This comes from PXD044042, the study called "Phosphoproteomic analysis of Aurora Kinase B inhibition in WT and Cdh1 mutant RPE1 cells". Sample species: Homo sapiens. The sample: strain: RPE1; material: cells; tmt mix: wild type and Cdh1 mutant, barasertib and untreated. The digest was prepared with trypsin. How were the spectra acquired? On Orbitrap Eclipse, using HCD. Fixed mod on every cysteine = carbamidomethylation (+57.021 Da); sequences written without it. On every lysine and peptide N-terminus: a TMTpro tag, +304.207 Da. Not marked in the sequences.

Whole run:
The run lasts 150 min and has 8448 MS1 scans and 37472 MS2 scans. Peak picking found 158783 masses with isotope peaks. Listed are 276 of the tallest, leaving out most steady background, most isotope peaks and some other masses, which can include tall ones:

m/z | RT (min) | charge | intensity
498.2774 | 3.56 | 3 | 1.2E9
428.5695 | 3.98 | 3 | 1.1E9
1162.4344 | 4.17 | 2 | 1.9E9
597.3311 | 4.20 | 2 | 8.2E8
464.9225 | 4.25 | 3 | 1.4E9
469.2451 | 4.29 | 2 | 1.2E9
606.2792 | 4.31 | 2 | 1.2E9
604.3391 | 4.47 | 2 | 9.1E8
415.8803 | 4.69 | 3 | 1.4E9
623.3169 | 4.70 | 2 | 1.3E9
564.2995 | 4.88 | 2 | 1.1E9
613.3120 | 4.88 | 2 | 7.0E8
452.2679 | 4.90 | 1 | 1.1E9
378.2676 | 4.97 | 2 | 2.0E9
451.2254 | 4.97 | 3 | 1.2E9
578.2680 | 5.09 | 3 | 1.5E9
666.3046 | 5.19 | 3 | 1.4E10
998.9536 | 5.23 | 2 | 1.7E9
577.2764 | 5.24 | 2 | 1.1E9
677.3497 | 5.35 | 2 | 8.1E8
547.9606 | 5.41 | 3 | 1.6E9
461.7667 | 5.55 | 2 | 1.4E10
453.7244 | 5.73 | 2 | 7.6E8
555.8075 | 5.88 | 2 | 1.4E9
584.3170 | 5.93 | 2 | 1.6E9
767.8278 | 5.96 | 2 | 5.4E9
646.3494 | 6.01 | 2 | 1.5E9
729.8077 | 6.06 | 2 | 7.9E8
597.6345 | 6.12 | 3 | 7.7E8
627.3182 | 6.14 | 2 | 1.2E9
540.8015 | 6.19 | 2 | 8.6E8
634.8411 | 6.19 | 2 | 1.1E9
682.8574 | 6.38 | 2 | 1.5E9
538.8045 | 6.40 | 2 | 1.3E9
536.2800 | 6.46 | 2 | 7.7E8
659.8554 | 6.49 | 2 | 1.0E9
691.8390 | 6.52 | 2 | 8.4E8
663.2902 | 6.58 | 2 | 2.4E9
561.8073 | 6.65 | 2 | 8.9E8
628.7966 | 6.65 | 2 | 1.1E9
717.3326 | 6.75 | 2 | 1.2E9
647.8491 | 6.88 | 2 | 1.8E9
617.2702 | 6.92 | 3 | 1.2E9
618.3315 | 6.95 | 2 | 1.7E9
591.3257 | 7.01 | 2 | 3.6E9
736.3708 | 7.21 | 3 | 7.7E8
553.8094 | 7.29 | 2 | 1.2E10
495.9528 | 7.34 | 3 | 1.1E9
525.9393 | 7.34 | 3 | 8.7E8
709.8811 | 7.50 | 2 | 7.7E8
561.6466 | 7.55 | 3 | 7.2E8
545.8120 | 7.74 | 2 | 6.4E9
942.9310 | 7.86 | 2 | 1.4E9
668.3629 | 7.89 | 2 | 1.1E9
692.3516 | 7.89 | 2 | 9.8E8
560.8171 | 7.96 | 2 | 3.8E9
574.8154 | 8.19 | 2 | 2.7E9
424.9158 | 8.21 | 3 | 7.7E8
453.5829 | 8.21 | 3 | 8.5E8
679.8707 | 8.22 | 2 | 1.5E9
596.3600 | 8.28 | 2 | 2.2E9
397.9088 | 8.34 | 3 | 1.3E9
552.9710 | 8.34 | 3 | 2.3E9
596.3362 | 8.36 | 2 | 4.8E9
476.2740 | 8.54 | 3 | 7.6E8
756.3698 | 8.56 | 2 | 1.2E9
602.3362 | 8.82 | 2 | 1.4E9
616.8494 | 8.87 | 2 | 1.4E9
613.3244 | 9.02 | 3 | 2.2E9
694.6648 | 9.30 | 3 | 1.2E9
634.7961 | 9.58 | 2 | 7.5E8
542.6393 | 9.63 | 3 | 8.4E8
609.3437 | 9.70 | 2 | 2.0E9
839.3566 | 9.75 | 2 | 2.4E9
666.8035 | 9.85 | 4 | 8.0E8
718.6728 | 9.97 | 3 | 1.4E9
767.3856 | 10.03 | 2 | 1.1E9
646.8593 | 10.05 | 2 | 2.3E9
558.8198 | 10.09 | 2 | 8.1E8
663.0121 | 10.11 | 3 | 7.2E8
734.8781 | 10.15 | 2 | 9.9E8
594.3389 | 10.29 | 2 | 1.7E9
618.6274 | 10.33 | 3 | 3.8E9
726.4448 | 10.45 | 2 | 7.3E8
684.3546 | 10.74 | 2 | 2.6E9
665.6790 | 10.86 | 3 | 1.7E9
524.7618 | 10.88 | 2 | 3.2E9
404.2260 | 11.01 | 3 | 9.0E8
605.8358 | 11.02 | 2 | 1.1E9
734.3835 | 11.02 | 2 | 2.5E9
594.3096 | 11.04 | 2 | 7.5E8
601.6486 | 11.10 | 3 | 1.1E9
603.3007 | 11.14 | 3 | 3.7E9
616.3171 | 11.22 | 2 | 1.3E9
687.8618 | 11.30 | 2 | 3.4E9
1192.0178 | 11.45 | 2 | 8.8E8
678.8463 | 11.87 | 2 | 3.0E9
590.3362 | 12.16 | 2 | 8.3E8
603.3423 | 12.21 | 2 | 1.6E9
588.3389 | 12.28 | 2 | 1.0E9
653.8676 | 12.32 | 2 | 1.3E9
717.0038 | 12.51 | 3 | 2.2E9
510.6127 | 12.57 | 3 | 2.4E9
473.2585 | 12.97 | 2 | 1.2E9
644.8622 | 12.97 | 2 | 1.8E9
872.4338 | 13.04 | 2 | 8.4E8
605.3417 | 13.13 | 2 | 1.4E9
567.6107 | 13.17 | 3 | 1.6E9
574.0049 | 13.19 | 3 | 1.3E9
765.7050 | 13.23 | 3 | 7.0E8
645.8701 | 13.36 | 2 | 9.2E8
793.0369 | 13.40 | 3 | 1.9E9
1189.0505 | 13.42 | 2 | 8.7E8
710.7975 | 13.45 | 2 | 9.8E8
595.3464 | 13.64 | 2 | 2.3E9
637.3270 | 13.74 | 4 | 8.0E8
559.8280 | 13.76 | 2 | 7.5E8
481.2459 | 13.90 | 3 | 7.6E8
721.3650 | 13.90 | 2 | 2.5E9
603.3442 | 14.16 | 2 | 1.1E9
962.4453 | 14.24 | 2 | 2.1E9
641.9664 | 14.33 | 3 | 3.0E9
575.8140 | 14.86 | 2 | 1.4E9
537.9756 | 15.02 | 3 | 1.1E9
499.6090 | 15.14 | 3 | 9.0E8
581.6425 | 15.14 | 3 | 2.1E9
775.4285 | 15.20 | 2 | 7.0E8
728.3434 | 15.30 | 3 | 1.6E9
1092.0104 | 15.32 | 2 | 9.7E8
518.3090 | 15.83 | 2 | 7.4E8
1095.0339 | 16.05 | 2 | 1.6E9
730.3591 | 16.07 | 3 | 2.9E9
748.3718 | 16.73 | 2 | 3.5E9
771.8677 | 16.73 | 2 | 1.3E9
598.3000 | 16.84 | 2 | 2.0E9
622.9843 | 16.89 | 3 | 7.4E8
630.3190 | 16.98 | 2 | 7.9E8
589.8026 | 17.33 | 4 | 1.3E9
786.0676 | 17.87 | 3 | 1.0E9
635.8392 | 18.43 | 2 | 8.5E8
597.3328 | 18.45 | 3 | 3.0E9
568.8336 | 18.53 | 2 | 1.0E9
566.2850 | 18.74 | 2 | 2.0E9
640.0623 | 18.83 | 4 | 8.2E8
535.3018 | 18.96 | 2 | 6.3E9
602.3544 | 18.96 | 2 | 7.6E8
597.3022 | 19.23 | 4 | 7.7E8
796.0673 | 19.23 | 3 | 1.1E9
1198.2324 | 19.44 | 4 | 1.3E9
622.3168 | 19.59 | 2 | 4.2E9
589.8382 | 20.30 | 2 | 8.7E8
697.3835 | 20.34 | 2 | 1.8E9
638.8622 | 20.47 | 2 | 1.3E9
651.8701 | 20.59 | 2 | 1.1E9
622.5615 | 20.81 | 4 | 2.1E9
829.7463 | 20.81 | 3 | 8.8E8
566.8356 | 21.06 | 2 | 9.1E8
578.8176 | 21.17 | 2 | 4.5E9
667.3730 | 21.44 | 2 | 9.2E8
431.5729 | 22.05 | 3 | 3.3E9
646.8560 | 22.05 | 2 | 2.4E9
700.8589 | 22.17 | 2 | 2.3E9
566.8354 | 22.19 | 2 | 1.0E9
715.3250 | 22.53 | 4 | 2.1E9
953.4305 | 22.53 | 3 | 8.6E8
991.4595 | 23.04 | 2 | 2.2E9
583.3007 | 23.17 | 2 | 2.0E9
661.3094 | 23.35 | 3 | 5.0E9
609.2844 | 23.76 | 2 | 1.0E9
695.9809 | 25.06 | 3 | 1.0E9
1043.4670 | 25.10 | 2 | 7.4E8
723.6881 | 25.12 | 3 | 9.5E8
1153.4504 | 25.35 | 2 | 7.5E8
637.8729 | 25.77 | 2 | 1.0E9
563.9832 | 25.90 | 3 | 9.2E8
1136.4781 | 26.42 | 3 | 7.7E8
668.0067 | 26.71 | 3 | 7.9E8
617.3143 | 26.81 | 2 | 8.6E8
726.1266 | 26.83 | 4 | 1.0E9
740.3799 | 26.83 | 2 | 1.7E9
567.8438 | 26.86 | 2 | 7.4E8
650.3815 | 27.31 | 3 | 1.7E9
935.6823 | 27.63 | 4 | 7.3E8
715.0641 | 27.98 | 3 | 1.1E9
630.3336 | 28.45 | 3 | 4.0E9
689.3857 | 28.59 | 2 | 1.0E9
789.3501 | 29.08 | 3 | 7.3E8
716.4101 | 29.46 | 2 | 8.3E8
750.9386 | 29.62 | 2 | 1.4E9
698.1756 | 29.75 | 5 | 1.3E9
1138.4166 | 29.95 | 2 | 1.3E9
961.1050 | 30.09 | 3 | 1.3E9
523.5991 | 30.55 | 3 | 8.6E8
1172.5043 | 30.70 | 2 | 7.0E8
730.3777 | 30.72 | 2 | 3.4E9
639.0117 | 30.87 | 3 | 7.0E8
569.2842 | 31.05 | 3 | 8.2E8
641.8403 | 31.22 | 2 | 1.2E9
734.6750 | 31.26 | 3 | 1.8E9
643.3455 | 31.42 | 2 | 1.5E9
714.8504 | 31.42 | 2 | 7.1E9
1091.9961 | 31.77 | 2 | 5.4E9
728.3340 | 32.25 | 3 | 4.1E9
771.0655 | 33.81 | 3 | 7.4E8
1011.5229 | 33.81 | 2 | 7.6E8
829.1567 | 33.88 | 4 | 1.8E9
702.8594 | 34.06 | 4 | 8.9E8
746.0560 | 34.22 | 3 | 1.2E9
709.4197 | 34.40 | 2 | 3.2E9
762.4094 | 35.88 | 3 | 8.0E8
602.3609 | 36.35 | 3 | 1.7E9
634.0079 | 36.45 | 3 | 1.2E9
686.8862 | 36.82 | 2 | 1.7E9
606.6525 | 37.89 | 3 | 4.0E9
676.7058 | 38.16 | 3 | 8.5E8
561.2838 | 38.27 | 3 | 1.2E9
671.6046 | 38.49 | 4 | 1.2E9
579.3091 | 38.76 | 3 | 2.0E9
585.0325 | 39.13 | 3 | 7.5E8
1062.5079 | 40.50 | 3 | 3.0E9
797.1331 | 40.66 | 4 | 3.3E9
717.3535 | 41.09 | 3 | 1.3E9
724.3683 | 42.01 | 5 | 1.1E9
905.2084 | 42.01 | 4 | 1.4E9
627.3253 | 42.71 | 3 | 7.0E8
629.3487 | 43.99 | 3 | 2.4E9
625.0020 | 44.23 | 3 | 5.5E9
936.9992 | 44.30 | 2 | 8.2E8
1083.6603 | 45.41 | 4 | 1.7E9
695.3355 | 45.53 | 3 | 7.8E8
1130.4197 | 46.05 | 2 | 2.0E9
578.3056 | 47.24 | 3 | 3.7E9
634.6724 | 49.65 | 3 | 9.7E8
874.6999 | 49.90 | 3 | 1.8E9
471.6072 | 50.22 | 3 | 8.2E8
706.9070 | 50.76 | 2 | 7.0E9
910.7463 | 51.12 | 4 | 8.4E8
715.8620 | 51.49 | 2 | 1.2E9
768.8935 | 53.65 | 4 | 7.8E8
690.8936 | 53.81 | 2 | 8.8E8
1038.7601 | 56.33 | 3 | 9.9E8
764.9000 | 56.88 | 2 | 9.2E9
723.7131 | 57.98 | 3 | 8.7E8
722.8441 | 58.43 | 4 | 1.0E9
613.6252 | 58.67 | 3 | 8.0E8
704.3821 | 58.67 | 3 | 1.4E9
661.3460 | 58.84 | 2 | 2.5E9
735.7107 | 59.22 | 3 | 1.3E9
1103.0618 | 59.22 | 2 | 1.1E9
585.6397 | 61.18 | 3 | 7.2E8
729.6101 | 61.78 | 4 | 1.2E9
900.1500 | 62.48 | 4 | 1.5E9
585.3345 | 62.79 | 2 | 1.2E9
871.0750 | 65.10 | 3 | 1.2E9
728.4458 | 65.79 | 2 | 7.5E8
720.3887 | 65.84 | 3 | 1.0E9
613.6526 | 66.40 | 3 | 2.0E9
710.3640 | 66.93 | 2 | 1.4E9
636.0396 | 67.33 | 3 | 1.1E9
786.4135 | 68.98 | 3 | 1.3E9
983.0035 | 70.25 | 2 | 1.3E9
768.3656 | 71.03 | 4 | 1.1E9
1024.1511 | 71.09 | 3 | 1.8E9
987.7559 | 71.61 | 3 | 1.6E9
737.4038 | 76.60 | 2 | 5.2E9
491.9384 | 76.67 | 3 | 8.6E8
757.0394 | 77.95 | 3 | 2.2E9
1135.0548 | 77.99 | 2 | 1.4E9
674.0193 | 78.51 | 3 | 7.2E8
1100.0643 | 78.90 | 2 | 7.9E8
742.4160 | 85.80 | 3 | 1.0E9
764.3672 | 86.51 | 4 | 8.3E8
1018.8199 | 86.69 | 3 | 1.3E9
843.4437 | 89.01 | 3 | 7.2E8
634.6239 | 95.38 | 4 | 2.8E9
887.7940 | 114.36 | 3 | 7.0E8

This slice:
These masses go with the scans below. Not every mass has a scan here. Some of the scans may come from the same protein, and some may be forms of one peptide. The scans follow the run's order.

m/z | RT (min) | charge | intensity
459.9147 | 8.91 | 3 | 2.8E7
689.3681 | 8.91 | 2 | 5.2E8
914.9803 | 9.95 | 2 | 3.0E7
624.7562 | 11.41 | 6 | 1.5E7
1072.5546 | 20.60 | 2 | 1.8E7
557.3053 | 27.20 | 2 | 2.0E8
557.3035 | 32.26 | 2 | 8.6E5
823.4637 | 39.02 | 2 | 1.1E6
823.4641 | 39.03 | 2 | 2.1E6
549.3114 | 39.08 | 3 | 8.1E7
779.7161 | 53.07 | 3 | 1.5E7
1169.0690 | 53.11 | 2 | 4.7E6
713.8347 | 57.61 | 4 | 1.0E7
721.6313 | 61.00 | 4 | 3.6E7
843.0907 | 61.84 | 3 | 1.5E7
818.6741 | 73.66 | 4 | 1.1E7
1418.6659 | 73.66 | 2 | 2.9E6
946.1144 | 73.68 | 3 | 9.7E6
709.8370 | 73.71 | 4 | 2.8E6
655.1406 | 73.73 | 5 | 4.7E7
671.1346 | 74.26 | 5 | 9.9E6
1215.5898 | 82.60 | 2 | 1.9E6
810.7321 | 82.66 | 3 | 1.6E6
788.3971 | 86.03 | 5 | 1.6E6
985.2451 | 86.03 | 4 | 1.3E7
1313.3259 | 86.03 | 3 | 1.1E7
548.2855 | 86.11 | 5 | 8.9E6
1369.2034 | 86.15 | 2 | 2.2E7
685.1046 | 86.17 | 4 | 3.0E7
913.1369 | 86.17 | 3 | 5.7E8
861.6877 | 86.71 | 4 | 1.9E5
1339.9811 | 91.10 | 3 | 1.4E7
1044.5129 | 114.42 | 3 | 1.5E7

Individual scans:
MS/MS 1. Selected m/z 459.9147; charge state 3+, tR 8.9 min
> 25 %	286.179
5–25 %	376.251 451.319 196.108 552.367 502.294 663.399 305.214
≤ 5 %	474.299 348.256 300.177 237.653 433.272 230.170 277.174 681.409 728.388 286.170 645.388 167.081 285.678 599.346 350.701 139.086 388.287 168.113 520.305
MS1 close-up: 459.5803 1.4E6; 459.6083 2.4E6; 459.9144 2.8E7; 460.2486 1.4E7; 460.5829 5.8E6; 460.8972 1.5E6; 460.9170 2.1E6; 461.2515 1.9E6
Possible peptides:
1) AGS[+79.9663]PETK (confidence 99%)
Protein: LIM domain only protein 7 (LMO7, Q8WWI1)
Annotation: [(451.319, "y1"), (552.367, "y2"), (681.409, "y3"), (376.251, "b1"), (433.272, "b2"), (663.399, "y3-H2O"), (502.294, "b3-H3PO4"), (599.346, "b4-H3PO4"), (728.388, "b5-H3PO4"), (348.256, "a1"), (305.214, "intact tag")]

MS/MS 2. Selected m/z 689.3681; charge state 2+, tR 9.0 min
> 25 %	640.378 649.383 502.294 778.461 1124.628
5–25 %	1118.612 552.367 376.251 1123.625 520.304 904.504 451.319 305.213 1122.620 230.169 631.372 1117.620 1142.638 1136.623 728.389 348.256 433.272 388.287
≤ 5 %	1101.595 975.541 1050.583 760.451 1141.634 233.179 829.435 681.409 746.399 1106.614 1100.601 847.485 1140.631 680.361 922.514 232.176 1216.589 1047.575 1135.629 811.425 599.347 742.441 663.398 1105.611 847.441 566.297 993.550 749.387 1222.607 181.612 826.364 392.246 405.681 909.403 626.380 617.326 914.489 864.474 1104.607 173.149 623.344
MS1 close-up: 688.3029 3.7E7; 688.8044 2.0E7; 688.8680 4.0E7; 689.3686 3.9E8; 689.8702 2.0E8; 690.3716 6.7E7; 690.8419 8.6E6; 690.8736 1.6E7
The same neutral mass as scan 1, at another charge and at about the same time. Recurring here: that scan's b1, b2, y1, y2 and y3.
Possible peptides:
1) AGS[+79.9663]PETK (confidence 99%)
Protein: LIM domain only protein 7 (LMO7, Q8WWI1)
Annotation: [(451.319, "y1"), (552.367, "y2"), (681.409, "y3"), (778.461, "y4"), (376.251, "b1"), (433.272, "b2"), (826.364, "b5"), (663.398, "y3-H2O"), (760.451, "y4-H2O"), (847.485, "y5-H3PO4"), (904.504, "y6-H3PO4"), (502.294, "b3-H3PO4"), (599.347, "b4-H3PO4"), (728.389, "b5-H3PO4"), (829.435, "b6-H3PO4"), (909.403, "b6-H2O"), (348.256, "a1"), (640.378, "prec-H3PO4²⁺"), (680.361, "prec-H2O²⁺"), (305.213, "intact tag")]

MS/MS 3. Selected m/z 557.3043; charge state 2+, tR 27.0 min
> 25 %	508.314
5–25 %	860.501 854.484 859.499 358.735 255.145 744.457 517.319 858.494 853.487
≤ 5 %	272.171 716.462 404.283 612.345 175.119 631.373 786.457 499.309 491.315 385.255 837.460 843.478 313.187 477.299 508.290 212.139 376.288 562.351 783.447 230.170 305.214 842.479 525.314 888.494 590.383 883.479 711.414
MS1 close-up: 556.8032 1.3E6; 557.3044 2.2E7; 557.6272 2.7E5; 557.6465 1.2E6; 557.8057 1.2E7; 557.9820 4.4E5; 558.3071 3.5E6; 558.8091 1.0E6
Possible peptides:
1) VSAS[+79.9663]LPR (confidence 99%)
Protein: LIM domain only protein 7 (LMO7, Q8WWI1)
Annotation: [(175.119, "y1"), (272.171, "y2"), (385.255, "y3"), (404.283, "b1"), (491.315, "b2"), (562.351, "b3"), (255.145, "y2-NH3"), (525.314, "y5-H3PO4"), (612.345, "y6-H3PO4"), (631.373, "b4-H3PO4"), (744.457, "b5-H3PO4"), (376.288, "a1"), (508.314, "prec-H3PO4²⁺"), (305.214, "intact tag")]

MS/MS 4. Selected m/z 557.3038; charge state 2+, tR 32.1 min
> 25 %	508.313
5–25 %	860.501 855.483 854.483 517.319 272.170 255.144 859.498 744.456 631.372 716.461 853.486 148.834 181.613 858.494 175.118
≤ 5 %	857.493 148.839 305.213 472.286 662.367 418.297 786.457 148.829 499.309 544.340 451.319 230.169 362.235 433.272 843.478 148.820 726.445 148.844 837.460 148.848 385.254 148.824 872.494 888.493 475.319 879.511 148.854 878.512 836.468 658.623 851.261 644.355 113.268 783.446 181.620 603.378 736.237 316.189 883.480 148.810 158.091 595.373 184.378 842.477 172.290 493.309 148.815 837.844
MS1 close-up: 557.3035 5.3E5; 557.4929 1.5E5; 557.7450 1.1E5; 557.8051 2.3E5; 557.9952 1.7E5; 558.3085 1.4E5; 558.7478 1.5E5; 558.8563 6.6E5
Possible peptides:
1) GIS[+79.9663]SLPR (confidence 95%)
Protein: LIM domain only protein 7 (LMO7, Q8WWI1)
Annotation: [(175.118, "y1"), (272.170, "y2"), (385.254, "y3"), (472.286, "y4"), (362.235, "b1"), (475.319, "b2"), (158.091, "y1-NH3"), (255.144, "y2-NH3"), (544.340, "b3-H3PO4"), (631.372, "b4-H3PO4"), (744.456, "b5-H3PO4"), (508.313, "prec-H3PO4²⁺"), (305.213, "intact tag")]

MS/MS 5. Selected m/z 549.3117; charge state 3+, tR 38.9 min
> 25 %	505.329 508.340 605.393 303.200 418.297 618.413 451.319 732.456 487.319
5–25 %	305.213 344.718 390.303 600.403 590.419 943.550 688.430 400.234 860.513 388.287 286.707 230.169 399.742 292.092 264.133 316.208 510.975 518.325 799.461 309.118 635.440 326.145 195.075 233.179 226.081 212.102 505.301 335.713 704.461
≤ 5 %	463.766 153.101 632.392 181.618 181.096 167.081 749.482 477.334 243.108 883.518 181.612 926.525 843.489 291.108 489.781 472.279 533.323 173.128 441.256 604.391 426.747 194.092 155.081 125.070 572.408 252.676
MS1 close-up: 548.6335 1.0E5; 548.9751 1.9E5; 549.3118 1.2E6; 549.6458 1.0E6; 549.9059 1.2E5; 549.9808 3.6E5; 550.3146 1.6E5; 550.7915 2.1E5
Possible peptides:
1) ISINQT[+79.9663]PGK (confidence 99%)
Protein: LIM domain only protein 7 (LMO7, Q8WWI1)
Annotation: [(451.319, "y1"), (508.340, "y2"), (605.393, "y3"), (303.200, "y3²⁺"), (418.297, "b1"), (505.329, "b2"), (618.413, "b3"), (732.456, "b4"), (860.513, "b5"), (688.430, "y4-H3PO4"), (344.718, "y4-H3PO4²⁺"), (487.319, "b2-H2O"), (600.403, "b3-H2O"), (843.489, "b5-NH3"), (943.550, "b6-H3PO4"), (390.303, "a1"), (477.334, "a2"), (590.419, "a3"), (704.461, "a4"), (155.081, "internal PG"), (243.108, "internal NQ"), (305.213, "intact tag")]

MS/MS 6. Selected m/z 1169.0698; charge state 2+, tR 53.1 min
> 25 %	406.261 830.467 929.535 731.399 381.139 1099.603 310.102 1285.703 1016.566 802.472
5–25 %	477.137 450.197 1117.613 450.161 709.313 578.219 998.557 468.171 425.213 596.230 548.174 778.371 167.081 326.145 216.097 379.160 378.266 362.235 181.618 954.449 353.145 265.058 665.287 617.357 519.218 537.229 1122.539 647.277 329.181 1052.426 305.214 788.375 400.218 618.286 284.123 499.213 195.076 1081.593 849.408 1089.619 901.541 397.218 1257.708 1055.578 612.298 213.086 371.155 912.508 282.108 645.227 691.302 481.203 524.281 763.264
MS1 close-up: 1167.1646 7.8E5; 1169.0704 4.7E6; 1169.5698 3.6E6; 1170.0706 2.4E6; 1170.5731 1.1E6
Possible peptides:
1) TPNNVVSTPAPS[+79.9663]PDASQLAS (confidence 90%)
Protein: LIM domain only protein 7 (LMO7, Q8WWI1)
Annotation: [(788.375, "y8"), (1052.426, "y10"), (406.261, "b1"), (617.357, "b3"), (731.399, "b4"), (830.467, "b5"), (929.535, "b6"), (1016.566, "b7"), (1117.613, "b8"), (1285.703, "b10"), (400.218, "y4-H2O"), (954.449, "y10-H3PO4"), (1122.539, "y12-H3PO4"), (912.508, "b6-NH3"), (998.557, "b7-H2O"), (1099.603, "b8-H2O"), (378.266, "a1"), (802.472, "a5"), (901.541, "a6"), (1089.619, "a8"), (1257.708, "a10"), (213.086, "internal PD"), (216.097, "internal SQ"), (265.058, "internal PS[+79.9663]"), (284.123, "internal PDA"), (326.145, "internal PNN"), (329.181, "internal SQL"), (371.155, "internal PDAS"), (425.213, "internal PNNV"), (477.137, "internal PS[+79.9663]PD"), (499.213, "internal PDASQ"), (524.281, "internal PNNVV"), (548.174, "internal PS[+79.9663]PDA"), (612.298, "internal PDASQL"), (645.227, "internal PAPS[+79.9663]PD"), (305.214, "intact tag")]

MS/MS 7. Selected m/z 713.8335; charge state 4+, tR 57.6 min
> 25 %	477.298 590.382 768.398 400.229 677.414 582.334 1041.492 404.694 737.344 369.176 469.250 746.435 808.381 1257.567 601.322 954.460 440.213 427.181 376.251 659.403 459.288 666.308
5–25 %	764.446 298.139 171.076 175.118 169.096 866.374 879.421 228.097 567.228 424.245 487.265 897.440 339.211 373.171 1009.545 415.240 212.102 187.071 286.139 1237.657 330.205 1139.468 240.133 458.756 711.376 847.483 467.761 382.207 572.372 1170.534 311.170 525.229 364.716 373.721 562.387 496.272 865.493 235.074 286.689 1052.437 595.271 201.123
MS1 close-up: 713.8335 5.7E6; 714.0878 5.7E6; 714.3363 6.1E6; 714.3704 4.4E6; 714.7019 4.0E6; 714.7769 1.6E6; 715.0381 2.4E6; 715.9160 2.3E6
Possible peptides:
1) ATLSSTSGLDLM[+15.9949]SESGEGEIS[+79.9663]PQR (confidence 99%)
Protein: LIM domain only protein 7 (LMO7, Q8WWI1)
Annotation: [(175.118, "y1"), (400.229, "y3"), (567.228, "y4"), (866.374, "y7"), (1052.437, "y9"), (1139.468, "y10"), (376.251, "b1"), (477.298, "b2"), (590.382, "b3"), (677.414, "b4"), (764.446, "b5"), (865.493, "b6"), (1009.545, "b8"), (1237.657, "b10"), (469.250, "y4-H3PO4"), (582.334, "y5-H3PO4"), (711.376, "y6-H3PO4"), (768.398, "y7-H3PO4"), (897.440, "y8-H3PO4"), (954.460, "y9-H3PO4"), (1041.492, "y10-H3PO4"), (1170.534, "y11-H3PO4"), (1257.567, "y12-H3PO4"), (459.288, "b2-H2O"), (572.372, "b3-H2O"), (659.403, "b4-H2O"), (746.435, "b5-H2O"), (847.483, "b6-H2O"), (562.387, "a3"), (187.071, "internal GE"), (201.123, "internal LS"), (235.074, "internal M[+15.9949]S"), (286.139, "internal GLD"), (373.171, "internal SGLD")]

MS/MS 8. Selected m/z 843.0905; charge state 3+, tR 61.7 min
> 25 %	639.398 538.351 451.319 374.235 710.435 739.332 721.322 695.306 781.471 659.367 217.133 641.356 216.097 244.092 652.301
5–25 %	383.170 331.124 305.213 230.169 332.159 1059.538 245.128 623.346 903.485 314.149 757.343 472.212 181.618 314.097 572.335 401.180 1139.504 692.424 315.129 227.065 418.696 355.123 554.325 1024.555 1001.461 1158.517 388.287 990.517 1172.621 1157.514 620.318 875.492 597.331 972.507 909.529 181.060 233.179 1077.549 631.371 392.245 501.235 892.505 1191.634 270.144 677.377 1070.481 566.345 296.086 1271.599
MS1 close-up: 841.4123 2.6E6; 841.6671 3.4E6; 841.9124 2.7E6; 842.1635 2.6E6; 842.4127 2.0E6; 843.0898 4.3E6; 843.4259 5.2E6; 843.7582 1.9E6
Possible peptides:
1) S[+79.9663]PTSPFSSLSQDQAATSK (confidence 98%)
Protein: LIM domain only protein 7 (LMO7, Q8WWI1)
Annotation: [(451.319, "y1"), (538.351, "y2"), (639.398, "y3"), (710.435, "y4"), (781.471, "y5"), (909.529, "y6"), (1024.555, "y7"), (472.212, "b1"), (757.343, "b4"), (1001.461, "b6"), (692.424, "y4-H2O"), (892.505, "y6-NH3"), (572.335, "b3-H3PO4"), (652.301, "b3-H2O"), (659.367, "b4-H3PO4"), (739.332, "b4-H2O"), (903.485, "b6-H3PO4"), (990.517, "b7-H3PO4"), (1070.481, "b7-H2O"), (1077.549, "b8-H3PO4"), (1157.514, "b8-H2O"), (216.097, "internal SQ"), (217.133, "internal PF-CO"), (244.092, "internal QD"), (245.128, "internal PF"), (314.149, "internal SPF-H2O"), (315.129, "internal DQA"), (331.124, "internal SQD"), (332.159, "internal SPF"), (305.213, "intact tag"), (1158.517, "b8-H2O isotope")]

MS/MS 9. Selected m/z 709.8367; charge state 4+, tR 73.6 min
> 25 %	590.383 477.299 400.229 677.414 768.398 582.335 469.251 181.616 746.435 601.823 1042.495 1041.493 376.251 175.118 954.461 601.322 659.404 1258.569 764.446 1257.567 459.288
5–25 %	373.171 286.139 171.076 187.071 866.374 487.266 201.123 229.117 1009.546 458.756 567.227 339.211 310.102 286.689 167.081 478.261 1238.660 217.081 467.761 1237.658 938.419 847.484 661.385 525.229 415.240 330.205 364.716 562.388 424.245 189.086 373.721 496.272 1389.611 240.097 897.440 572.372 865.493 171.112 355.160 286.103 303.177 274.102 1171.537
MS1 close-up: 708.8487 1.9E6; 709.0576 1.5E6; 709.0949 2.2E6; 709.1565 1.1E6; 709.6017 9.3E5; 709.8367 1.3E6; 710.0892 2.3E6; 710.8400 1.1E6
Against scan 7, this peptide measures about 15.99 Da lighter. Recurring here: scan 7's b5, b6, b8, b10, y1, y3, y4 and y7.
Possible peptides:
1) ATLSSTSGLDLMSESGEGEIS[+79.9663]PQR (confidence 99%)
Protein: LIM domain only protein 7 (LMO7, Q8WWI1)
Annotation: [(175.118, "y1"), (303.177, "y2"), (400.229, "y3"), (567.227, "y4"), (866.374, "y7"), (376.251, "b1"), (477.299, "b2"), (590.383, "b3"), (677.414, "b4"), (764.446, "b5"), (865.493, "b6"), (1009.546, "b8"), (1237.658, "b10"), (469.251, "y4-H3PO4"), (582.335, "y5-H3PO4"), (768.398, "y7-H3PO4"), (897.440, "y8-H3PO4"), (954.461, "y9-H3PO4"), (1041.493, "y10-H3PO4"), (1257.567, "y12-H3PO4"), (459.288, "b2-H2O"), (572.372, "b3-H2O"), (659.404, "b4-H2O"), (746.435, "b5-H2O"), (847.484, "b6-H2O"), (562.388, "a3"), (171.076, "internal ST-H2O"), (171.112, "internal GL"), (187.071, "internal GE"), (189.086, "internal ST"), (201.123, "internal LS"), (217.081, "internal SE"), (229.117, "internal LD"), (274.102, "internal ESG"), (286.139, "internal GLD"), (373.171, "internal SGLD"), (1042.495, "y10-H3PO4 isotope"), (1238.660, "b10 isotope"), (1258.569, "y12-H3PO4 isotope")]

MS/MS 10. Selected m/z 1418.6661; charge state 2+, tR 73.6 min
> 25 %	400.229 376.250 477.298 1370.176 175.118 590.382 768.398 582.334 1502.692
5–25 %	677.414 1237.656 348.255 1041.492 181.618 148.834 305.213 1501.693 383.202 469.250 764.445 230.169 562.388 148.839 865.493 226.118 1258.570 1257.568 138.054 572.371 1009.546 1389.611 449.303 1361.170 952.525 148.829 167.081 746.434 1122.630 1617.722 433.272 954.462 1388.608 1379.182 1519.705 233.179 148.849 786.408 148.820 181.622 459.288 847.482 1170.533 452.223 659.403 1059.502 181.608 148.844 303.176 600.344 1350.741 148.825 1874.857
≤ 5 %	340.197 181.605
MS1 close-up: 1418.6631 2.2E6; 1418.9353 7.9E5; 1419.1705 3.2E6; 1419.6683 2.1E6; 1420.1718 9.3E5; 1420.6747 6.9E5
Same neutral mass as scan 9, at another charge and at about the same time. Recurring here: scan 9's b4, b5, b6, b8, b10, y1, y2 and y3.
Possible peptides:
1) ATLSSTSGLDLMSESGEGEIS[+79.9663]PQR (confidence 99%)
Protein: LIM domain only protein 7 (LMO7, Q8WWI1)
Annotation: [(175.118, "y1"), (303.176, "y2"), (400.229, "y3"), (376.250, "b1"), (477.298, "b2"), (590.382, "b3"), (677.414, "b4"), (764.445, "b5"), (865.493, "b6"), (952.525, "b7"), (1009.546, "b8"), (1122.630, "b9"), (1237.656, "b10"), (1350.741, "b11"), (383.202, "y3-NH3"), (469.250, "y4-H3PO4"), (582.334, "y5-H3PO4"), (768.398, "y7-H3PO4"), (954.462, "y9-H3PO4"), (1041.492, "y10-H3PO4"), (1170.533, "y11-H3PO4"), (1257.568, "y12-H3PO4"), (1388.608, "y13-H3PO4"), (1501.693, "y14-H3PO4"), (459.288, "b2-H2O"), (572.371, "b3-H2O"), (659.403, "b4-H2O"), (746.434, "b5-H2O"), (847.482, "b6-H2O"), (348.255, "a1"), (449.303, "a2"), (562.388, "a3"), (226.118, "internal PQ"), (305.213, "intact tag"), (1258.570, "y12-H3PO4 isotope"), (1389.611, "y13-H3PO4 isotope"), (1502.692, "y14-H3PO4 isotope")]

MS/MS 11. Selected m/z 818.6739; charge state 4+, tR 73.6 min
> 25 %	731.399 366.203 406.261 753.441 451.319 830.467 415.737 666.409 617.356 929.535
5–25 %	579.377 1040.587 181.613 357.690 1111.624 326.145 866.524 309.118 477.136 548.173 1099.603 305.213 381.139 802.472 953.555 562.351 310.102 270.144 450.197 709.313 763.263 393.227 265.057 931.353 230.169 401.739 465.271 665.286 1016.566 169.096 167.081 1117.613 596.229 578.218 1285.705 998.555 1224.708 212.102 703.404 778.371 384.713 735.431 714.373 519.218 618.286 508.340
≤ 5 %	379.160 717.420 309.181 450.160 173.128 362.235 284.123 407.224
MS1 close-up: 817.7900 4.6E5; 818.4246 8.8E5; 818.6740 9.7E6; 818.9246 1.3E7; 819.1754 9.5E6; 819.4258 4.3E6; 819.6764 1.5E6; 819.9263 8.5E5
Compared with scan 6, the neutral mass is about 934.54 Da heavier. The peaks in common include scan 6's b1, b3, b4, b5, b6, b7, b8 and b10.
Possible peptides:
1) TPNNVVSTPAPS[+79.9663]PDASQLASSLSSQK (confidence 85%)
2) TPNNVVSTPAPSPDAS[+79.9663]QLASSLSSQK (confidence 15%)
Protein: LIM domain only protein 7 (LMO7, Q8WWI1)
Annotation under the best match: [(451.319, "y1"), (579.377, "y2"), (666.409, "y3"), (753.441, "y4"), (866.524, "y5"), (953.555, "y6"), (1040.587, "y7"), (1111.624, "y8"), (1224.708, "y9"), (406.261, "b1"), (617.356, "b3"), (731.399, "b4"), (830.467, "b5"), (929.535, "b6"), (1016.566, "b7"), (1117.613, "b8"), (1285.705, "b10"), (562.351, "y2-NH3"), (735.431, "y4-H2O"), (714.373, "b4-NH3"), (998.555, "b7-H2O"), (1099.603, "b8-H2O"), (703.404, "a4"), (802.472, "a5"), (169.096, "internal PA"), (212.102, "internal PN"), (265.057, "internal PS[+79.9663]"), (270.144, "internal TPA"), (284.123, "internal PDA"), (326.145, "internal PNN"), (477.136, "internal PS[+79.9663]PD"), (548.173, "internal PS[+79.9663]PDA"), (305.213, "intact tag")]

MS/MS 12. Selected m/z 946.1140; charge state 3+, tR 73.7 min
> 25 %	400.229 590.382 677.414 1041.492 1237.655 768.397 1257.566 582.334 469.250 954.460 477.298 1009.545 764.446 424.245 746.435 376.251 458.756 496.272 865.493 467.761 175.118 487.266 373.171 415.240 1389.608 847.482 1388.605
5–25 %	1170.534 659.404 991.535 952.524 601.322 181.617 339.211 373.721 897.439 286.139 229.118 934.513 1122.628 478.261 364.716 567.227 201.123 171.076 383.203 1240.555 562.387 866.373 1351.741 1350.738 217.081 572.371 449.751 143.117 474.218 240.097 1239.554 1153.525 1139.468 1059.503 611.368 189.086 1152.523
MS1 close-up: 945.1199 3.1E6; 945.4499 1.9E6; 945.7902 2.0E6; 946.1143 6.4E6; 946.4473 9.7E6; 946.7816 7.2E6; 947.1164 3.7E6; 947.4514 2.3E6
Same neutral mass as scan 9, in a different charge state and at about the same time. Shared peaks include that scan's b5, b6, b8, b10, y1, y3, y4 and y7.
Possible peptides:
1) ATLSSTSGLDLMSESGEGEIS[+79.9663]PQR (confidence 99%)
Protein: LIM domain only protein 7 (LMO7, Q8WWI1)
Annotation: [(175.118, "y1"), (400.229, "y3"), (567.227, "y4"), (866.373, "y7"), (1139.468, "y10"), (376.251, "b1"), (477.298, "b2"), (590.382, "b3"), (677.414, "b4"), (764.446, "b5"), (865.493, "b6"), (952.524, "b7"), (1009.545, "b8"), (1122.628, "b9"), (1237.655, "b10"), (1350.738, "b11"), (383.203, "y3-NH3"), (469.250, "y4-H3PO4"), (582.334, "y5-H3PO4"), (768.397, "y7-H3PO4"), (897.439, "y8-H3PO4"), (954.460, "y9-H3PO4"), (1041.492, "y10-H3PO4"), (1170.534, "y11-H3PO4"), (1257.566, "y12-H3PO4"), (1388.605, "y13-H3PO4"), (572.371, "b3-H2O"), (659.404, "b4-H2O"), (746.435, "b5-H2O"), (847.482, "b6-H2O"), (934.513, "b7-H2O"), (991.535, "b8-H2O"), (562.387, "a3"), (171.076, "internal ST-H2O"), (189.086, "internal ST"), (201.123, "internal LS"), (217.081, "internal SE"), (229.118, "internal LD"), (286.139, "internal GLD"), (373.171, "internal SGLD"), (1351.741, "b11 isotope"), (1389.608, "y13-H3PO4 isotope")]

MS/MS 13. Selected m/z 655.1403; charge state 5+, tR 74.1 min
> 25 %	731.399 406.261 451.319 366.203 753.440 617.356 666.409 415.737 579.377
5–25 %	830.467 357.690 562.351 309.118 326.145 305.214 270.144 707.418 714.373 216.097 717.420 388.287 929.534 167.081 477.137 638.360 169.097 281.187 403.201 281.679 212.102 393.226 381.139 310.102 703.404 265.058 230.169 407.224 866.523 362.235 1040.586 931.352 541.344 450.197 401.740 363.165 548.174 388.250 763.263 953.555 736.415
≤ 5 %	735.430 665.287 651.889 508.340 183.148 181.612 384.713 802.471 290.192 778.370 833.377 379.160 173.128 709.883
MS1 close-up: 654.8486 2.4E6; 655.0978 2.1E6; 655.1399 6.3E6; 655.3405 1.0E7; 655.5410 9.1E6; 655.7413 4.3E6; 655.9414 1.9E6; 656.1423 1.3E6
Possible peptides:
1) TPNNVVST[+79.9663]PAPSPDASQLASSLSSQK (confidence 40%)
2) TPNNVVS[+79.9663]TPAPSPDASQLASSLSSQK (confidence 35%)
3) TPNNVVSTPAPS[+79.9663]PDASQLASSLSSQK (confidence 10%)
Protein: LIM domain only protein 7 (LMO7, Q8WWI1)
Annotation under the best match: [(451.319, "y1"), (579.377, "y2"), (290.192, "y2²⁺"), (666.409, "y3"), (753.440, "y4"), (866.523, "y5"), (953.555, "y6"), (1040.586, "y7"), (406.261, "b1"), (617.356, "b3"), (731.399, "b4"), (830.467, "b5"), (929.534, "b6"), (562.351, "y2-NH3"), (281.679, "y2-NH3²⁺"), (735.430, "y4-H2O"), (736.415, "y4-NH3"), (714.373, "b4-NH3"), (703.404, "a4"), (802.471, "a5"), (169.097, "internal PA"), (212.102, "internal PN"), (216.097, "internal SQ"), (326.145, "internal PNN"), (305.214, "intact tag")]

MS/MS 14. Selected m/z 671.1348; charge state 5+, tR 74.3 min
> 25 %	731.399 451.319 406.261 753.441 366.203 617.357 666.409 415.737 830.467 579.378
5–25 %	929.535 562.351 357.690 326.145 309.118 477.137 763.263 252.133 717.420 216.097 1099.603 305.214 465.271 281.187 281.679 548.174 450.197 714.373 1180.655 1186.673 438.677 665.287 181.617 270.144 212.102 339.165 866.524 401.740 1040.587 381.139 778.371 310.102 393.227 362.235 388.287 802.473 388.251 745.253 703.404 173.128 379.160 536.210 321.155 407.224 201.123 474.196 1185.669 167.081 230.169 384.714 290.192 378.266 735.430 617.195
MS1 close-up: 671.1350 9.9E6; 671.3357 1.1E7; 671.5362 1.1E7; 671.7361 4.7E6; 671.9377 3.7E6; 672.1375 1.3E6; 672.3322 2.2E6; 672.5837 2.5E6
Relative to scan 11, this peptide measures about 79.97 Da heavier. Recurring here: scan 11's b5, b6, y1, y2, y3, y4, y5 and y7.
Possible peptides:
1) TPNNVVST[+79.9663]PAPS[+79.9663]PDASQLASSLSSQK (confidence 50%)
2) TPNNVVS[+79.9663]TPAPS[+79.9663]PDASQLASSLSSQK (confidence 20%)
3) TPNNVVST[+79.9663]PAPSPDAS[+79.9663]QLASSLSSQK (confidence 10%)
Protein: LIM domain only protein 7 (LMO7, Q8WWI1), if the peptide is right
Annotation under the best match: [(451.319, "y1"), (579.378, "y2"), (290.192, "y2²⁺"), (666.409, "y3"), (753.441, "y4"), (866.524, "y5"), (1040.587, "y7"), (406.261, "b1"), (617.357, "b3"), (731.399, "b4"), (830.467, "b5"), (929.535, "b6"), (562.351, "y2-NH3"), (281.679, "y2-NH3²⁺"), (735.430, "y4-H2O"), (714.373, "b4-NH3"), (1099.603, "b8-H3PO4"), (378.266, "a1"), (703.404, "a4"), (802.473, "a5"), (173.128, "internal SL-CO"), (201.123, "internal SL"), (212.102, "internal PN"), (216.097, "internal SQ"), (326.145, "internal PNN"), (477.137, "internal PS[+79.9663]PD"), (548.174, "internal PS[+79.9663]PDA"), (305.214, "intact tag")]

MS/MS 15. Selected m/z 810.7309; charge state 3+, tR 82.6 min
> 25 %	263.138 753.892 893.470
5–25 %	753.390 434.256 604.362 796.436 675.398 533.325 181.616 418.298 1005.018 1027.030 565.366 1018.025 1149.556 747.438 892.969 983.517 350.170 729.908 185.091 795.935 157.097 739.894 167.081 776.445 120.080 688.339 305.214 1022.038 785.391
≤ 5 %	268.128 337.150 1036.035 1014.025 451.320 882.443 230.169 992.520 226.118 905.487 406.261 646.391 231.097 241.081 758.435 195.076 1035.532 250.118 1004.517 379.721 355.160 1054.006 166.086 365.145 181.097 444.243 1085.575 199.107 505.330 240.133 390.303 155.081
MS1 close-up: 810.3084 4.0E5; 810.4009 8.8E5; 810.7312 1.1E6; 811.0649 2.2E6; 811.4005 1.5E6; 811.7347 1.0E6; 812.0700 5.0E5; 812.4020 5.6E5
Possible peptides:
1) EVAATEEDVTRLPS[+79.9663]PTSPF (confidence 95%)
Protein: LIM domain only protein 7 (LMO7, Q8WWI1)
Annotation: [(166.086, "y1"), (263.138, "y2"), (350.170, "y3"), (434.256, "b1"), (533.325, "b2"), (604.362, "b3"), (675.398, "b4"), (776.445, "b5"), (905.487, "b6"), (1149.556, "b8"), (753.390, "b11²⁺"), (758.435, "b5-H2O"), (892.969, "b14-H3PO4²⁺"), (1035.532, "b17-H3PO4²⁺"), (406.261, "a1"), (505.330, "a2"), (157.097, "internal SP-CO"), (167.081, "internal SP-H2O"), (181.097, "internal PT-H2O"), (185.091, "internal SP"), (199.107, "internal PT"), (231.097, "internal TE"), (120.080, "imm. F"), (305.214, "intact tag"), (753.892, "b11²⁺ isotope"), (1036.035, "b17-H3PO4²⁺ isotope")]

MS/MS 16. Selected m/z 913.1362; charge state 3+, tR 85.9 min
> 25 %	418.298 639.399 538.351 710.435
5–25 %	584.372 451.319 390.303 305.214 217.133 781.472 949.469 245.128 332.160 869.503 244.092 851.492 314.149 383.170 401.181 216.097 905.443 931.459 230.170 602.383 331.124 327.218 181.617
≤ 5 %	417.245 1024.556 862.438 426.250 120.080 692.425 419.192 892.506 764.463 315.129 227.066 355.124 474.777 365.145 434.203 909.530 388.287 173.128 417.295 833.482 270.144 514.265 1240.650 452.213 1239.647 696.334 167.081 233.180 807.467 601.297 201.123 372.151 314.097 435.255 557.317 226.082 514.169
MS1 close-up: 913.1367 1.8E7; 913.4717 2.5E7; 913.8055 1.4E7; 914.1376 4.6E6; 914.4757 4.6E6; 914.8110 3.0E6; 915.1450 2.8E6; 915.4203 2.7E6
Compared with scan 8, the neutral mass is about 210.14 Da heavier. Shared peaks include scan 8's y1, y2, y3, y4, y5, y6 and y7.
Possible peptides:
1) LPS[+79.9663]PTSPFSSLSQDQAATSK (confidence 50%)
2) LPSPTS[+79.9663]PFSSLSQDQAATSK (confidence 30%)
3) LPSPT[+79.9663]SPFSSLSQDQAATSK (confidence 15%)
Protein: LIM domain only protein 7 (LMO7, Q8WWI1)
Annotation under the best match: [(451.319, "y1"), (538.351, "y2"), (639.399, "y3"), (710.435, "y4"), (781.472, "y5"), (909.530, "y6"), (1024.556, "y7"), (1239.647, "y9"), (418.298, "b1"), (692.425, "y4-H2O"), (892.506, "y6-NH3"), (584.372, "b3-H3PO4"), (862.438, "b5-H2O"), (869.503, "b6-H3PO4"), (949.469, "b6-H2O"), (390.303, "a1"), (173.128, "internal SL-CO"), (201.123, "internal SL"), (216.097, "internal SQ"), (217.133, "internal PF-CO"), (244.092, "internal QD"), (245.128, "internal PF"), (314.149, "internal SPF-H2O"), (315.129, "internal DQA"), (331.124, "internal SQD"), (332.160, "internal SPF"), (372.151, "internal QDQ"), (419.192, "internal SPFS"), (120.080, "imm. F"), (305.214, "intact tag"), (1240.650, "y9 isotope")]

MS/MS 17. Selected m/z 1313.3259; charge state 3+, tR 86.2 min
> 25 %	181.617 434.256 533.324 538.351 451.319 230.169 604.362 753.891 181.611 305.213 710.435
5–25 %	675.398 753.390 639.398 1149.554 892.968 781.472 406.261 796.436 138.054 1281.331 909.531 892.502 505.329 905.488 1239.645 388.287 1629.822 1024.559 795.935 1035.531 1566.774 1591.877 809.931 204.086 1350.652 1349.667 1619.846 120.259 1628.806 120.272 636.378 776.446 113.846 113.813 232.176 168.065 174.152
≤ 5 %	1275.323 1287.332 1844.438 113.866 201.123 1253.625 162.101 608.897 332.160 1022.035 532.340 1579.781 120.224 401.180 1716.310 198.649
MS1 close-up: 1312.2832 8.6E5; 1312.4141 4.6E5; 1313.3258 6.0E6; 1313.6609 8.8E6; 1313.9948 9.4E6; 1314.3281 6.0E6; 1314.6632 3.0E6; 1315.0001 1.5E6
Against scan 8, the neutral mass is about 1410.71 Da heavier. Recurring here: scan 8's y1, y2, y3, y4, y5, y6 and y7.
Possible peptides:
1) EVAATEEDVTRLPS[+79.9663]PTSPFSSLSQDQAATSK (confidence 90%)
2) EVAATEEDVTRLPSPTS[+79.9663]PFSSLSQDQAATSK (confidence 5%)
Protein: LIM domain only protein 7 (LMO7, Q8WWI1)
Annotation under the best match: [(451.319, "y1"), (538.351, "y2"), (639.398, "y3"), (710.435, "y4"), (781.472, "y5"), (909.531, "y6"), (1024.559, "y7"), (1239.645, "y9"), (434.256, "b1"), (533.324, "b2"), (604.362, "b3"), (675.398, "b4"), (776.446, "b5"), (905.488, "b6"), (1149.554, "b8"), (1349.667, "b10"), (753.390, "b11²⁺"), (809.931, "b12²⁺"), (892.502, "y6-NH3"), (892.968, "b14-H3PO4²⁺"), (1035.531, "b17-H3PO4²⁺"), (406.261, "a1"), (505.329, "a2"), (201.123, "internal VT"), (332.160, "internal SPF"), (305.213, "intact tag"), (753.891, "b11²⁺ isotope")]

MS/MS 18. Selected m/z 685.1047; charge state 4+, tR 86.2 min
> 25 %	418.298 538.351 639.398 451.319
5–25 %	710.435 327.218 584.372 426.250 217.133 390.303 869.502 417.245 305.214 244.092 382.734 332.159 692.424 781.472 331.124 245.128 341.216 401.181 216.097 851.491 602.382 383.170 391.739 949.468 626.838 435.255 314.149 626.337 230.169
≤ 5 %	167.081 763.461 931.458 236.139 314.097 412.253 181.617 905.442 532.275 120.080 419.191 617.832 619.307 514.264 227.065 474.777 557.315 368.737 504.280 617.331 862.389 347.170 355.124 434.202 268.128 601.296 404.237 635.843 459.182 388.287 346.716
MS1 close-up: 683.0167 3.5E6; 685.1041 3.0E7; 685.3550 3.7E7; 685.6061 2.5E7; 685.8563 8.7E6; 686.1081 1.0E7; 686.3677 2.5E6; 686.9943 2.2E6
Against scan 8, the neutral mass is about 210.14 Da heavier. The peaks in common include scan 8's y1, y2, y3, y4 and y5.
Possible peptides:
1) LPS[+79.9663]PTSPFSSLSQDQAATSK (confidence 65%)
2) LPSPT[+79.9663]SPFSSLSQDQAATSK (confidence 15%)
3) LPSPTS[+79.9663]PFSSLSQDQAATSK (confidence 10%)
Protein: LIM domain only protein 7 (LMO7, Q8WWI1)
Annotation under the best match: [(451.319, "y1"), (538.351, "y2"), (639.398, "y3"), (710.435, "y4"), (781.472, "y5"), (418.298, "b1"), (692.424, "y4-H2O"), (346.716, "y4-H2O²⁺"), (763.461, "y5-H2O"), (584.372, "b3-H3PO4"), (869.502, "b6-H3PO4"), (949.468, "b6-H2O"), (390.303, "a1"), (216.097, "internal SQ"), (217.133, "internal PF-CO"), (244.092, "internal QD"), (245.128, "internal PF"), (314.149, "internal SPF-H2O"), (331.124, "internal SQD"), (332.159, "internal SPF"), (419.191, "internal SPFS"), (459.182, "internal SQDQ"), (532.275, "internal PFSSL"), (619.307, "internal PFSSLS"), (120.080, "imm. F"), (305.214, "intact tag")]

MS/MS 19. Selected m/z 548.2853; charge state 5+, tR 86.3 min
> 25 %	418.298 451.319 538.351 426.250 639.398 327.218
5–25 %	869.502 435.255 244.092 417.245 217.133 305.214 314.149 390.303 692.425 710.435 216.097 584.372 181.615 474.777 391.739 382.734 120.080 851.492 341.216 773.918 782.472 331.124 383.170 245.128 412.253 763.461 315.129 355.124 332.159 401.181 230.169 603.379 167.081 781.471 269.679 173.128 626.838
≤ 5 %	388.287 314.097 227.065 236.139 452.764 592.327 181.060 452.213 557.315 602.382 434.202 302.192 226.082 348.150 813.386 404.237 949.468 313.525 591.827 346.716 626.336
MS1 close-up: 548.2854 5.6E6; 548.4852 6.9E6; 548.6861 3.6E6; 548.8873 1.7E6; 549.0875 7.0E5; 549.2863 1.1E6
Against scan 8, the neutral mass is about 210.14 Da heavier. Shared peaks include scan 8's y1, y2, y3, y4 and y5.
Possible peptides:
1) LPS[+79.9663]PTSPFSSLSQDQAATSK (confidence 75%)
2) LPSPT[+79.9663]SPFSSLSQDQAATSK (confidence 10%)
Protein: LIM domain only protein 7 (LMO7, Q8WWI1)
Annotation under the best match: [(451.319, "y1"), (538.351, "y2"), (269.679, "y2²⁺"), (639.398, "y3"), (710.435, "y4"), (781.471, "y5"), (418.298, "b1"), (692.425, "y4-H2O"), (346.716, "y4-H2O²⁺"), (763.461, "y5-H2O"), (584.372, "b3-H3PO4"), (782.472, "b5-H3PO4"), (869.502, "b6-H3PO4"), (949.468, "b6-H2O"), (390.303, "a1"), (216.097, "internal SQ"), (217.133, "internal PF-CO"), (244.092, "internal QD"), (245.128, "internal PF"), (314.149, "internal SPF-H2O"), (315.129, "internal DQA"), (331.124, "internal SQD"), (332.159, "internal SPF"), (120.080, "imm. F"), (305.214, "intact tag")]

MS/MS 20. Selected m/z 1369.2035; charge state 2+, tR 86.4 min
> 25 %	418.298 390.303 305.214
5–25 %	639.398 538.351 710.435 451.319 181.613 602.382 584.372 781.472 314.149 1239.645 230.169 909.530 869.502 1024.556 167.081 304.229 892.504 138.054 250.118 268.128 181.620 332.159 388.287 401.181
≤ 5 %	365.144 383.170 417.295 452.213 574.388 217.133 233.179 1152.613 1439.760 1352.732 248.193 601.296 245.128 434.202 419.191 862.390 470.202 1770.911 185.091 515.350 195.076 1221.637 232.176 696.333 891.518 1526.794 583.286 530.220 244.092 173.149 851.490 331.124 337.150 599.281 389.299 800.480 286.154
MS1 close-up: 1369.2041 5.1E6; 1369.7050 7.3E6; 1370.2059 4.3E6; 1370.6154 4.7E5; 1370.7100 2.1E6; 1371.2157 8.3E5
Relative to scan 8, the neutral mass is about 210.14 Da heavier. The peaks in common include that scan's y1, y2, y3, y4, y5, y6 and y7.
Possible peptides:
1) LPSPTS[+79.9663]PFSSLSQDQAATSK (confidence 98%)
Protein: LIM domain only protein 7 (LMO7, Q8WWI1)
Annotation: [(451.319, "y1"), (538.351, "y2"), (639.398, "y3"), (710.435, "y4"), (781.472, "y5"), (909.530, "y6"), (1024.556, "y7"), (1152.613, "y8"), (1239.645, "y9"), (1352.732, "y10"), (1439.760, "y11"), (1526.794, "y12"), (1770.911, "y14"), (418.298, "b1"), (515.350, "b2"), (602.382, "b3"), (800.480, "b5"), (891.518, "y6-H2O"), (892.504, "y6-NH3"), (1221.637, "y9-H2O"), (584.372, "b3-H2O"), (869.502, "b6-H3PO4"), (390.303, "a1"), (574.388, "a3"), (167.081, "internal PS-H2O"), (185.091, "internal PS"), (217.133, "internal PF-CO"), (244.092, "internal QD"), (245.128, "internal PF"), (314.149, "internal PFS-H2O"), (331.124, "internal SQD"), (332.159, "internal PFS"), (419.191, "internal PFSS"), (305.214, "intact tag")]

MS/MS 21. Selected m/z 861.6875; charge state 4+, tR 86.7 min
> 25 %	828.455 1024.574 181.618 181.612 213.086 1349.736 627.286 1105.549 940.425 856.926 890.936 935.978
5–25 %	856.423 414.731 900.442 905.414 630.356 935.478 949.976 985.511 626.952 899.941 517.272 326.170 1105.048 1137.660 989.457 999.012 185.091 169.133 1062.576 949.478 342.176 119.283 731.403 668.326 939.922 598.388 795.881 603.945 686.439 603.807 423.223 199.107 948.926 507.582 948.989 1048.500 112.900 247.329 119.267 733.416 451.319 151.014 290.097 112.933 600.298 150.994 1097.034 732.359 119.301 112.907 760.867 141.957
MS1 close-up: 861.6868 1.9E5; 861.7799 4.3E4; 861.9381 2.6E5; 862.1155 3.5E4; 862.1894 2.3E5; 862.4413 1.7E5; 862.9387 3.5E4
Possible peptides:
1) RRS[+79.9663]QFFEQGSSDSVVPDLPVPTISAPSR (confidence 99%)
Protein: LIM domain only protein 7 (LMO7, Q8WWI1)
Annotation: [(517.272, "y5"), (630.356, "y6"), (731.403, "y7"), (828.455, "y8"), (414.731, "y8²⁺"), (1024.574, "y10"), (1137.660, "y11"), (1349.736, "y13"), (603.807, "b6²⁺"), (668.326, "b7²⁺"), (732.359, "b8²⁺"), (760.867, "b9²⁺"), (507.582, "b9³⁺"), (905.414, "b12²⁺"), (603.945, "b12³⁺"), (948.926, "b13²⁺"), (342.176, "y3-NH3"), (686.439, "b3-H3PO4"), (856.423, "b12-H3PO4²⁺"), (899.941, "b13-H3PO4²⁺"), (939.922, "b13-H2O²⁺"), (949.478, "b14-H3PO4²⁺"), (989.457, "b14-H2O²⁺"), (999.012, "b15-H3PO4²⁺"), (1105.048, "b17-H3PO4²⁺"), (185.091, "internal PS"), (199.107, "internal PT"), (213.086, "internal PD"), (290.097, "internal SSD"), (326.170, "internal PDL"), (423.223, "internal PDLP"), (856.926, "b12-H3PO4²⁺ isotope"), (900.442, "b13-H3PO4²⁺ isotope"), (949.976, "b14-H3PO4²⁺ isotope"), (1105.549, "b17-H3PO4²⁺ isotope")]

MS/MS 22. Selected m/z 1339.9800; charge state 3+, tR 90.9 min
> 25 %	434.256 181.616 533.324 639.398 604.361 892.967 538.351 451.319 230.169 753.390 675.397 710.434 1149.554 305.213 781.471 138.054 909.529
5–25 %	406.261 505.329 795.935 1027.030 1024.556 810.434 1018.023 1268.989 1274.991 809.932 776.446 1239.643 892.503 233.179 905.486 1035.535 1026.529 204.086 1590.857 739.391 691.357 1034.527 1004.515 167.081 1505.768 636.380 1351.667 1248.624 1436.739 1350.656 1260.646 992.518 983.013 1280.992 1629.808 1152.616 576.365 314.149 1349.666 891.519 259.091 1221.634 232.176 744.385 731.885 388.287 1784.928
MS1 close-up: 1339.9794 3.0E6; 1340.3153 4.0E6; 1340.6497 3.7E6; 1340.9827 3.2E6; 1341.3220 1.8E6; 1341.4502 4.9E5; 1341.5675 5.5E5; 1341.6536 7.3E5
Possible peptides:
1) EVAATEEDVTRLPS[+79.9663]PTSPFS[+79.9663]SLSQDQAATSK (confidence 40%)
2) EVAATEEDVTRLPS[+79.9663]PTSPFSS[+79.9663]LSQDQAATSK (confidence 40%)
3) EVAATEEDVTRLPS[+79.9663]PTS[+79.9663]PFSSLSQDQAATSK (confidence 10%)
4) EVAATEEDVTRLPS[+79.9663]PTSPFSSLS[+79.9663]QDQAATSK (confidence 5%)
Protein: LIM domain only protein 7 (LMO7, Q8WWI1)
Annotation under the best match: [(451.319, "y1"), (538.351, "y2"), (639.398, "y3"), (710.434, "y4"), (781.471, "y5"), (909.529, "y6"), (1024.556, "y7"), (1152.616, "y8"), (1239.643, "y9"), (434.256, "b1"), (533.324, "b2"), (604.361, "b3"), (675.397, "b4"), (776.446, "b5"), (905.486, "b6"), (1034.527, "b7"), (1149.554, "b8"), (1248.624, "b9"), (1349.666, "b10"), (1505.768, "b11"), (753.390, "b11²⁺"), (809.932, "b12²⁺"), (891.519, "y6-H2O"), (892.503, "y6-NH3"), (1221.634, "y9-H2O"), (744.385, "b11-H2O²⁺"), (1784.928, "b14-H3PO4"), (892.967, "b14-H3PO4²⁺"), (1035.535, "b17-H3PO4²⁺"), (406.261, "a1"), (505.329, "a2"), (576.365, "a3"), (259.091, "internal EE"), (305.213, "intact tag"), (810.434, "b12²⁺ isotope")]

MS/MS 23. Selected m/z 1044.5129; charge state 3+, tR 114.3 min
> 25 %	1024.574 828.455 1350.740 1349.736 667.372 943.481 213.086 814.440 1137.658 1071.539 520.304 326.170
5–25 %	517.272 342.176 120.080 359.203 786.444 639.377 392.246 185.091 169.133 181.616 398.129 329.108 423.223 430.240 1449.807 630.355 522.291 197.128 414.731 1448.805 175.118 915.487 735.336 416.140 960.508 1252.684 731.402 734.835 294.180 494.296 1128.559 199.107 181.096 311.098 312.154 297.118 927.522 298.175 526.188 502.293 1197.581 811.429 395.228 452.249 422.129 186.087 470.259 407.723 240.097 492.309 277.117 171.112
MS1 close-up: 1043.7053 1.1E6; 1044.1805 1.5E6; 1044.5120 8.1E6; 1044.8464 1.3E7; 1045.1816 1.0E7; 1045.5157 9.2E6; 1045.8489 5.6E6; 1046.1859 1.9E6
Possible peptides:
1) SQFFEQGS[+79.9663]SDSVVPDLPVPTISAPSR (confidence 50%)
2) SQFFEQGSS[+79.9663]DSVVPDLPVPTISAPSR (confidence 25%)
3) SQFFEQGSSDS[+79.9663]VVPDLPVPTISAPSR (confidence 25%)
Protein: LIM domain only protein 7 (LMO7, Q8WWI1)
Annotation under the best match: [(175.118, "y1"), (359.203, "y3"), (430.240, "y4"), (517.272, "y5"), (630.355, "y6"), (731.402, "y7"), (828.455, "y8"), (414.731, "y8²⁺"), (927.522, "y9"), (1024.574, "y10"), (1137.658, "y11"), (1252.684, "y12"), (1349.736, "y13"), (1448.805, "y14"), (392.246, "b1"), (520.304, "b2"), (667.372, "b3"), (814.440, "b4"), (943.481, "b5"), (1071.539, "b6"), (1128.559, "b7"), (342.176, "y3-NH3"), (811.429, "y8-NH3"), (502.293, "b2-H2O"), (1197.581, "b8-H3PO4"), (492.309, "a2"), (639.377, "a3"), (786.444, "a4"), (915.487, "a5"), (169.133, "internal VP-CO"), (171.112, "internal PT-CO"), (181.096, "internal PT-H2O"), (185.091, "internal PS"), (186.087, "internal QG"), (197.128, "internal VP"), (199.107, "internal PT"), (213.086, "internal PD"), (277.117, "internal FE"), (294.180, "internal PVP"), (298.175, "internal VPT"), (312.154, "internal VPD"), (326.170, "internal PDL"), (395.228, "internal PVPT"), (423.223, "internal PDLP"), (470.259, "internal PTISA"), (522.291, "internal PDLPV"), (120.080, "imm. F"), (1350.740, "y13 isotope"), (1449.807, "y14 isotope")]

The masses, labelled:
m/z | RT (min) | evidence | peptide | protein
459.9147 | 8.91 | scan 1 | AGS[+79.9663]PETK | LMO7
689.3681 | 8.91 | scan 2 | AGS[+79.9663]PETK | LMO7
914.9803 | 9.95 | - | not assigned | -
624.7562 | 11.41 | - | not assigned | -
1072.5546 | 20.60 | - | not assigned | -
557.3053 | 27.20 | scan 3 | VSAS[+79.9663]LPR | LMO7
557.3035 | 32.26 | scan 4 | GIS[+79.9663]SLPR | LMO7
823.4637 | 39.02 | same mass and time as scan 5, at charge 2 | ISINQT[+79.9663]PGK | LMO7
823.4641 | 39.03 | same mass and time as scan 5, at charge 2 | ISINQT[+79.9663]PGK | LMO7
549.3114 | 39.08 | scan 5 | ISINQT[+79.9663]PGK | LMO7
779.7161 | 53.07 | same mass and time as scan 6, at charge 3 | TPNNVVSTPAPS[+79.9663]PDASQLAS | LMO7
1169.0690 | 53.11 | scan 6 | TPNNVVSTPAPS[+79.9663]PDASQLAS | LMO7
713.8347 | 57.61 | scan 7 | ATLSSTSGLDLM[+15.9949]SESGEGEIS[+79.9663]PQR | LMO7
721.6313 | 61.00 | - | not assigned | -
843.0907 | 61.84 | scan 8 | S[+79.9663]PTSPFSSLSQDQAATSK | LMO7
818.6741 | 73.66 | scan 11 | TPNNVVSTPAPS[+79.9663]PDASQLASSLSSQK (site uncertain) | LMO7
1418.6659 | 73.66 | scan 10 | ATLSSTSGLDLMSESGEGEIS[+79.9663]PQR | LMO7
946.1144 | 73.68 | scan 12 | ATLSSTSGLDLMSESGEGEIS[+79.9663]PQR | LMO7
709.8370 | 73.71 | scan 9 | ATLSSTSGLDLMSESGEGEIS[+79.9663]PQR | LMO7
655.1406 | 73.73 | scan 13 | TPNNVVST[+79.9663]PAPSPDASQLASSLSSQK (site uncertain) | LMO7
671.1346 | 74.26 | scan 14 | TPNNVVST[+79.9663]PAPS[+79.9663]PDASQLASSLSSQK (uncertain) | LMO7, if the peptide is right
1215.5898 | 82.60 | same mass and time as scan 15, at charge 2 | EVAATEEDVTRLPS[+79.9663]PTSPF | LMO7
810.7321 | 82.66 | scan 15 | EVAATEEDVTRLPS[+79.9663]PTSPF | LMO7
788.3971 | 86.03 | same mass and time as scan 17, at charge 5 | EVAATEEDVTRLPS[+79.9663]PTSPFSSLSQDQAATSK (site uncertain) | LMO7
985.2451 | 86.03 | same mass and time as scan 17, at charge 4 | EVAATEEDVTRLPS[+79.9663]PTSPFSSLSQDQAATSK (site uncertain) | LMO7
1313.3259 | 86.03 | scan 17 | EVAATEEDVTRLPS[+79.9663]PTSPFSSLSQDQAATSK (site uncertain) | LMO7
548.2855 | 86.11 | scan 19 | LPS[+79.9663]PTSPFSSLSQDQAATSK (site uncertain) | LMO7
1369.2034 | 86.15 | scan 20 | LPSPTS[+79.9663]PFSSLSQDQAATSK | LMO7
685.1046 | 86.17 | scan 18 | LPS[+79.9663]PTSPFSSLSQDQAATSK (site uncertain) | LMO7
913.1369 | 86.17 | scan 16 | LPS[+79.9663]PTSPFSSLSQDQAATSK (site uncertain) | LMO7
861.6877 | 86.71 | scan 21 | RRS[+79.9663]QFFEQGSSDSVVPDLPVPTISAPSR | LMO7
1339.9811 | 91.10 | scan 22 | EVAATEEDVTRLPS[+79.9663]PTSPFS[+79.9663]SLSQDQAATSK (site uncertain) | LMO7
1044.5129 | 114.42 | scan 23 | SQFFEQGS[+79.9663]SDSVVPDLPVPTISAPSR (site uncertain) | LMO7

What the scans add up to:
- Scans 1, 2, 3, 4, 5, 6, 7, 8, 9, 10, 11, 12, 13, 15, 16, 17, 18, 19, 20, 21, 22 and 23: 13 peptides of LIM domain only protein 7 (LMO7, Q8WWI1). These scans cover residues 892-898, 923-929, 949-1029, 1043-1051, 1127-1133 and 1195-1222 of its 1683 residues. Scan 14 may belong here too.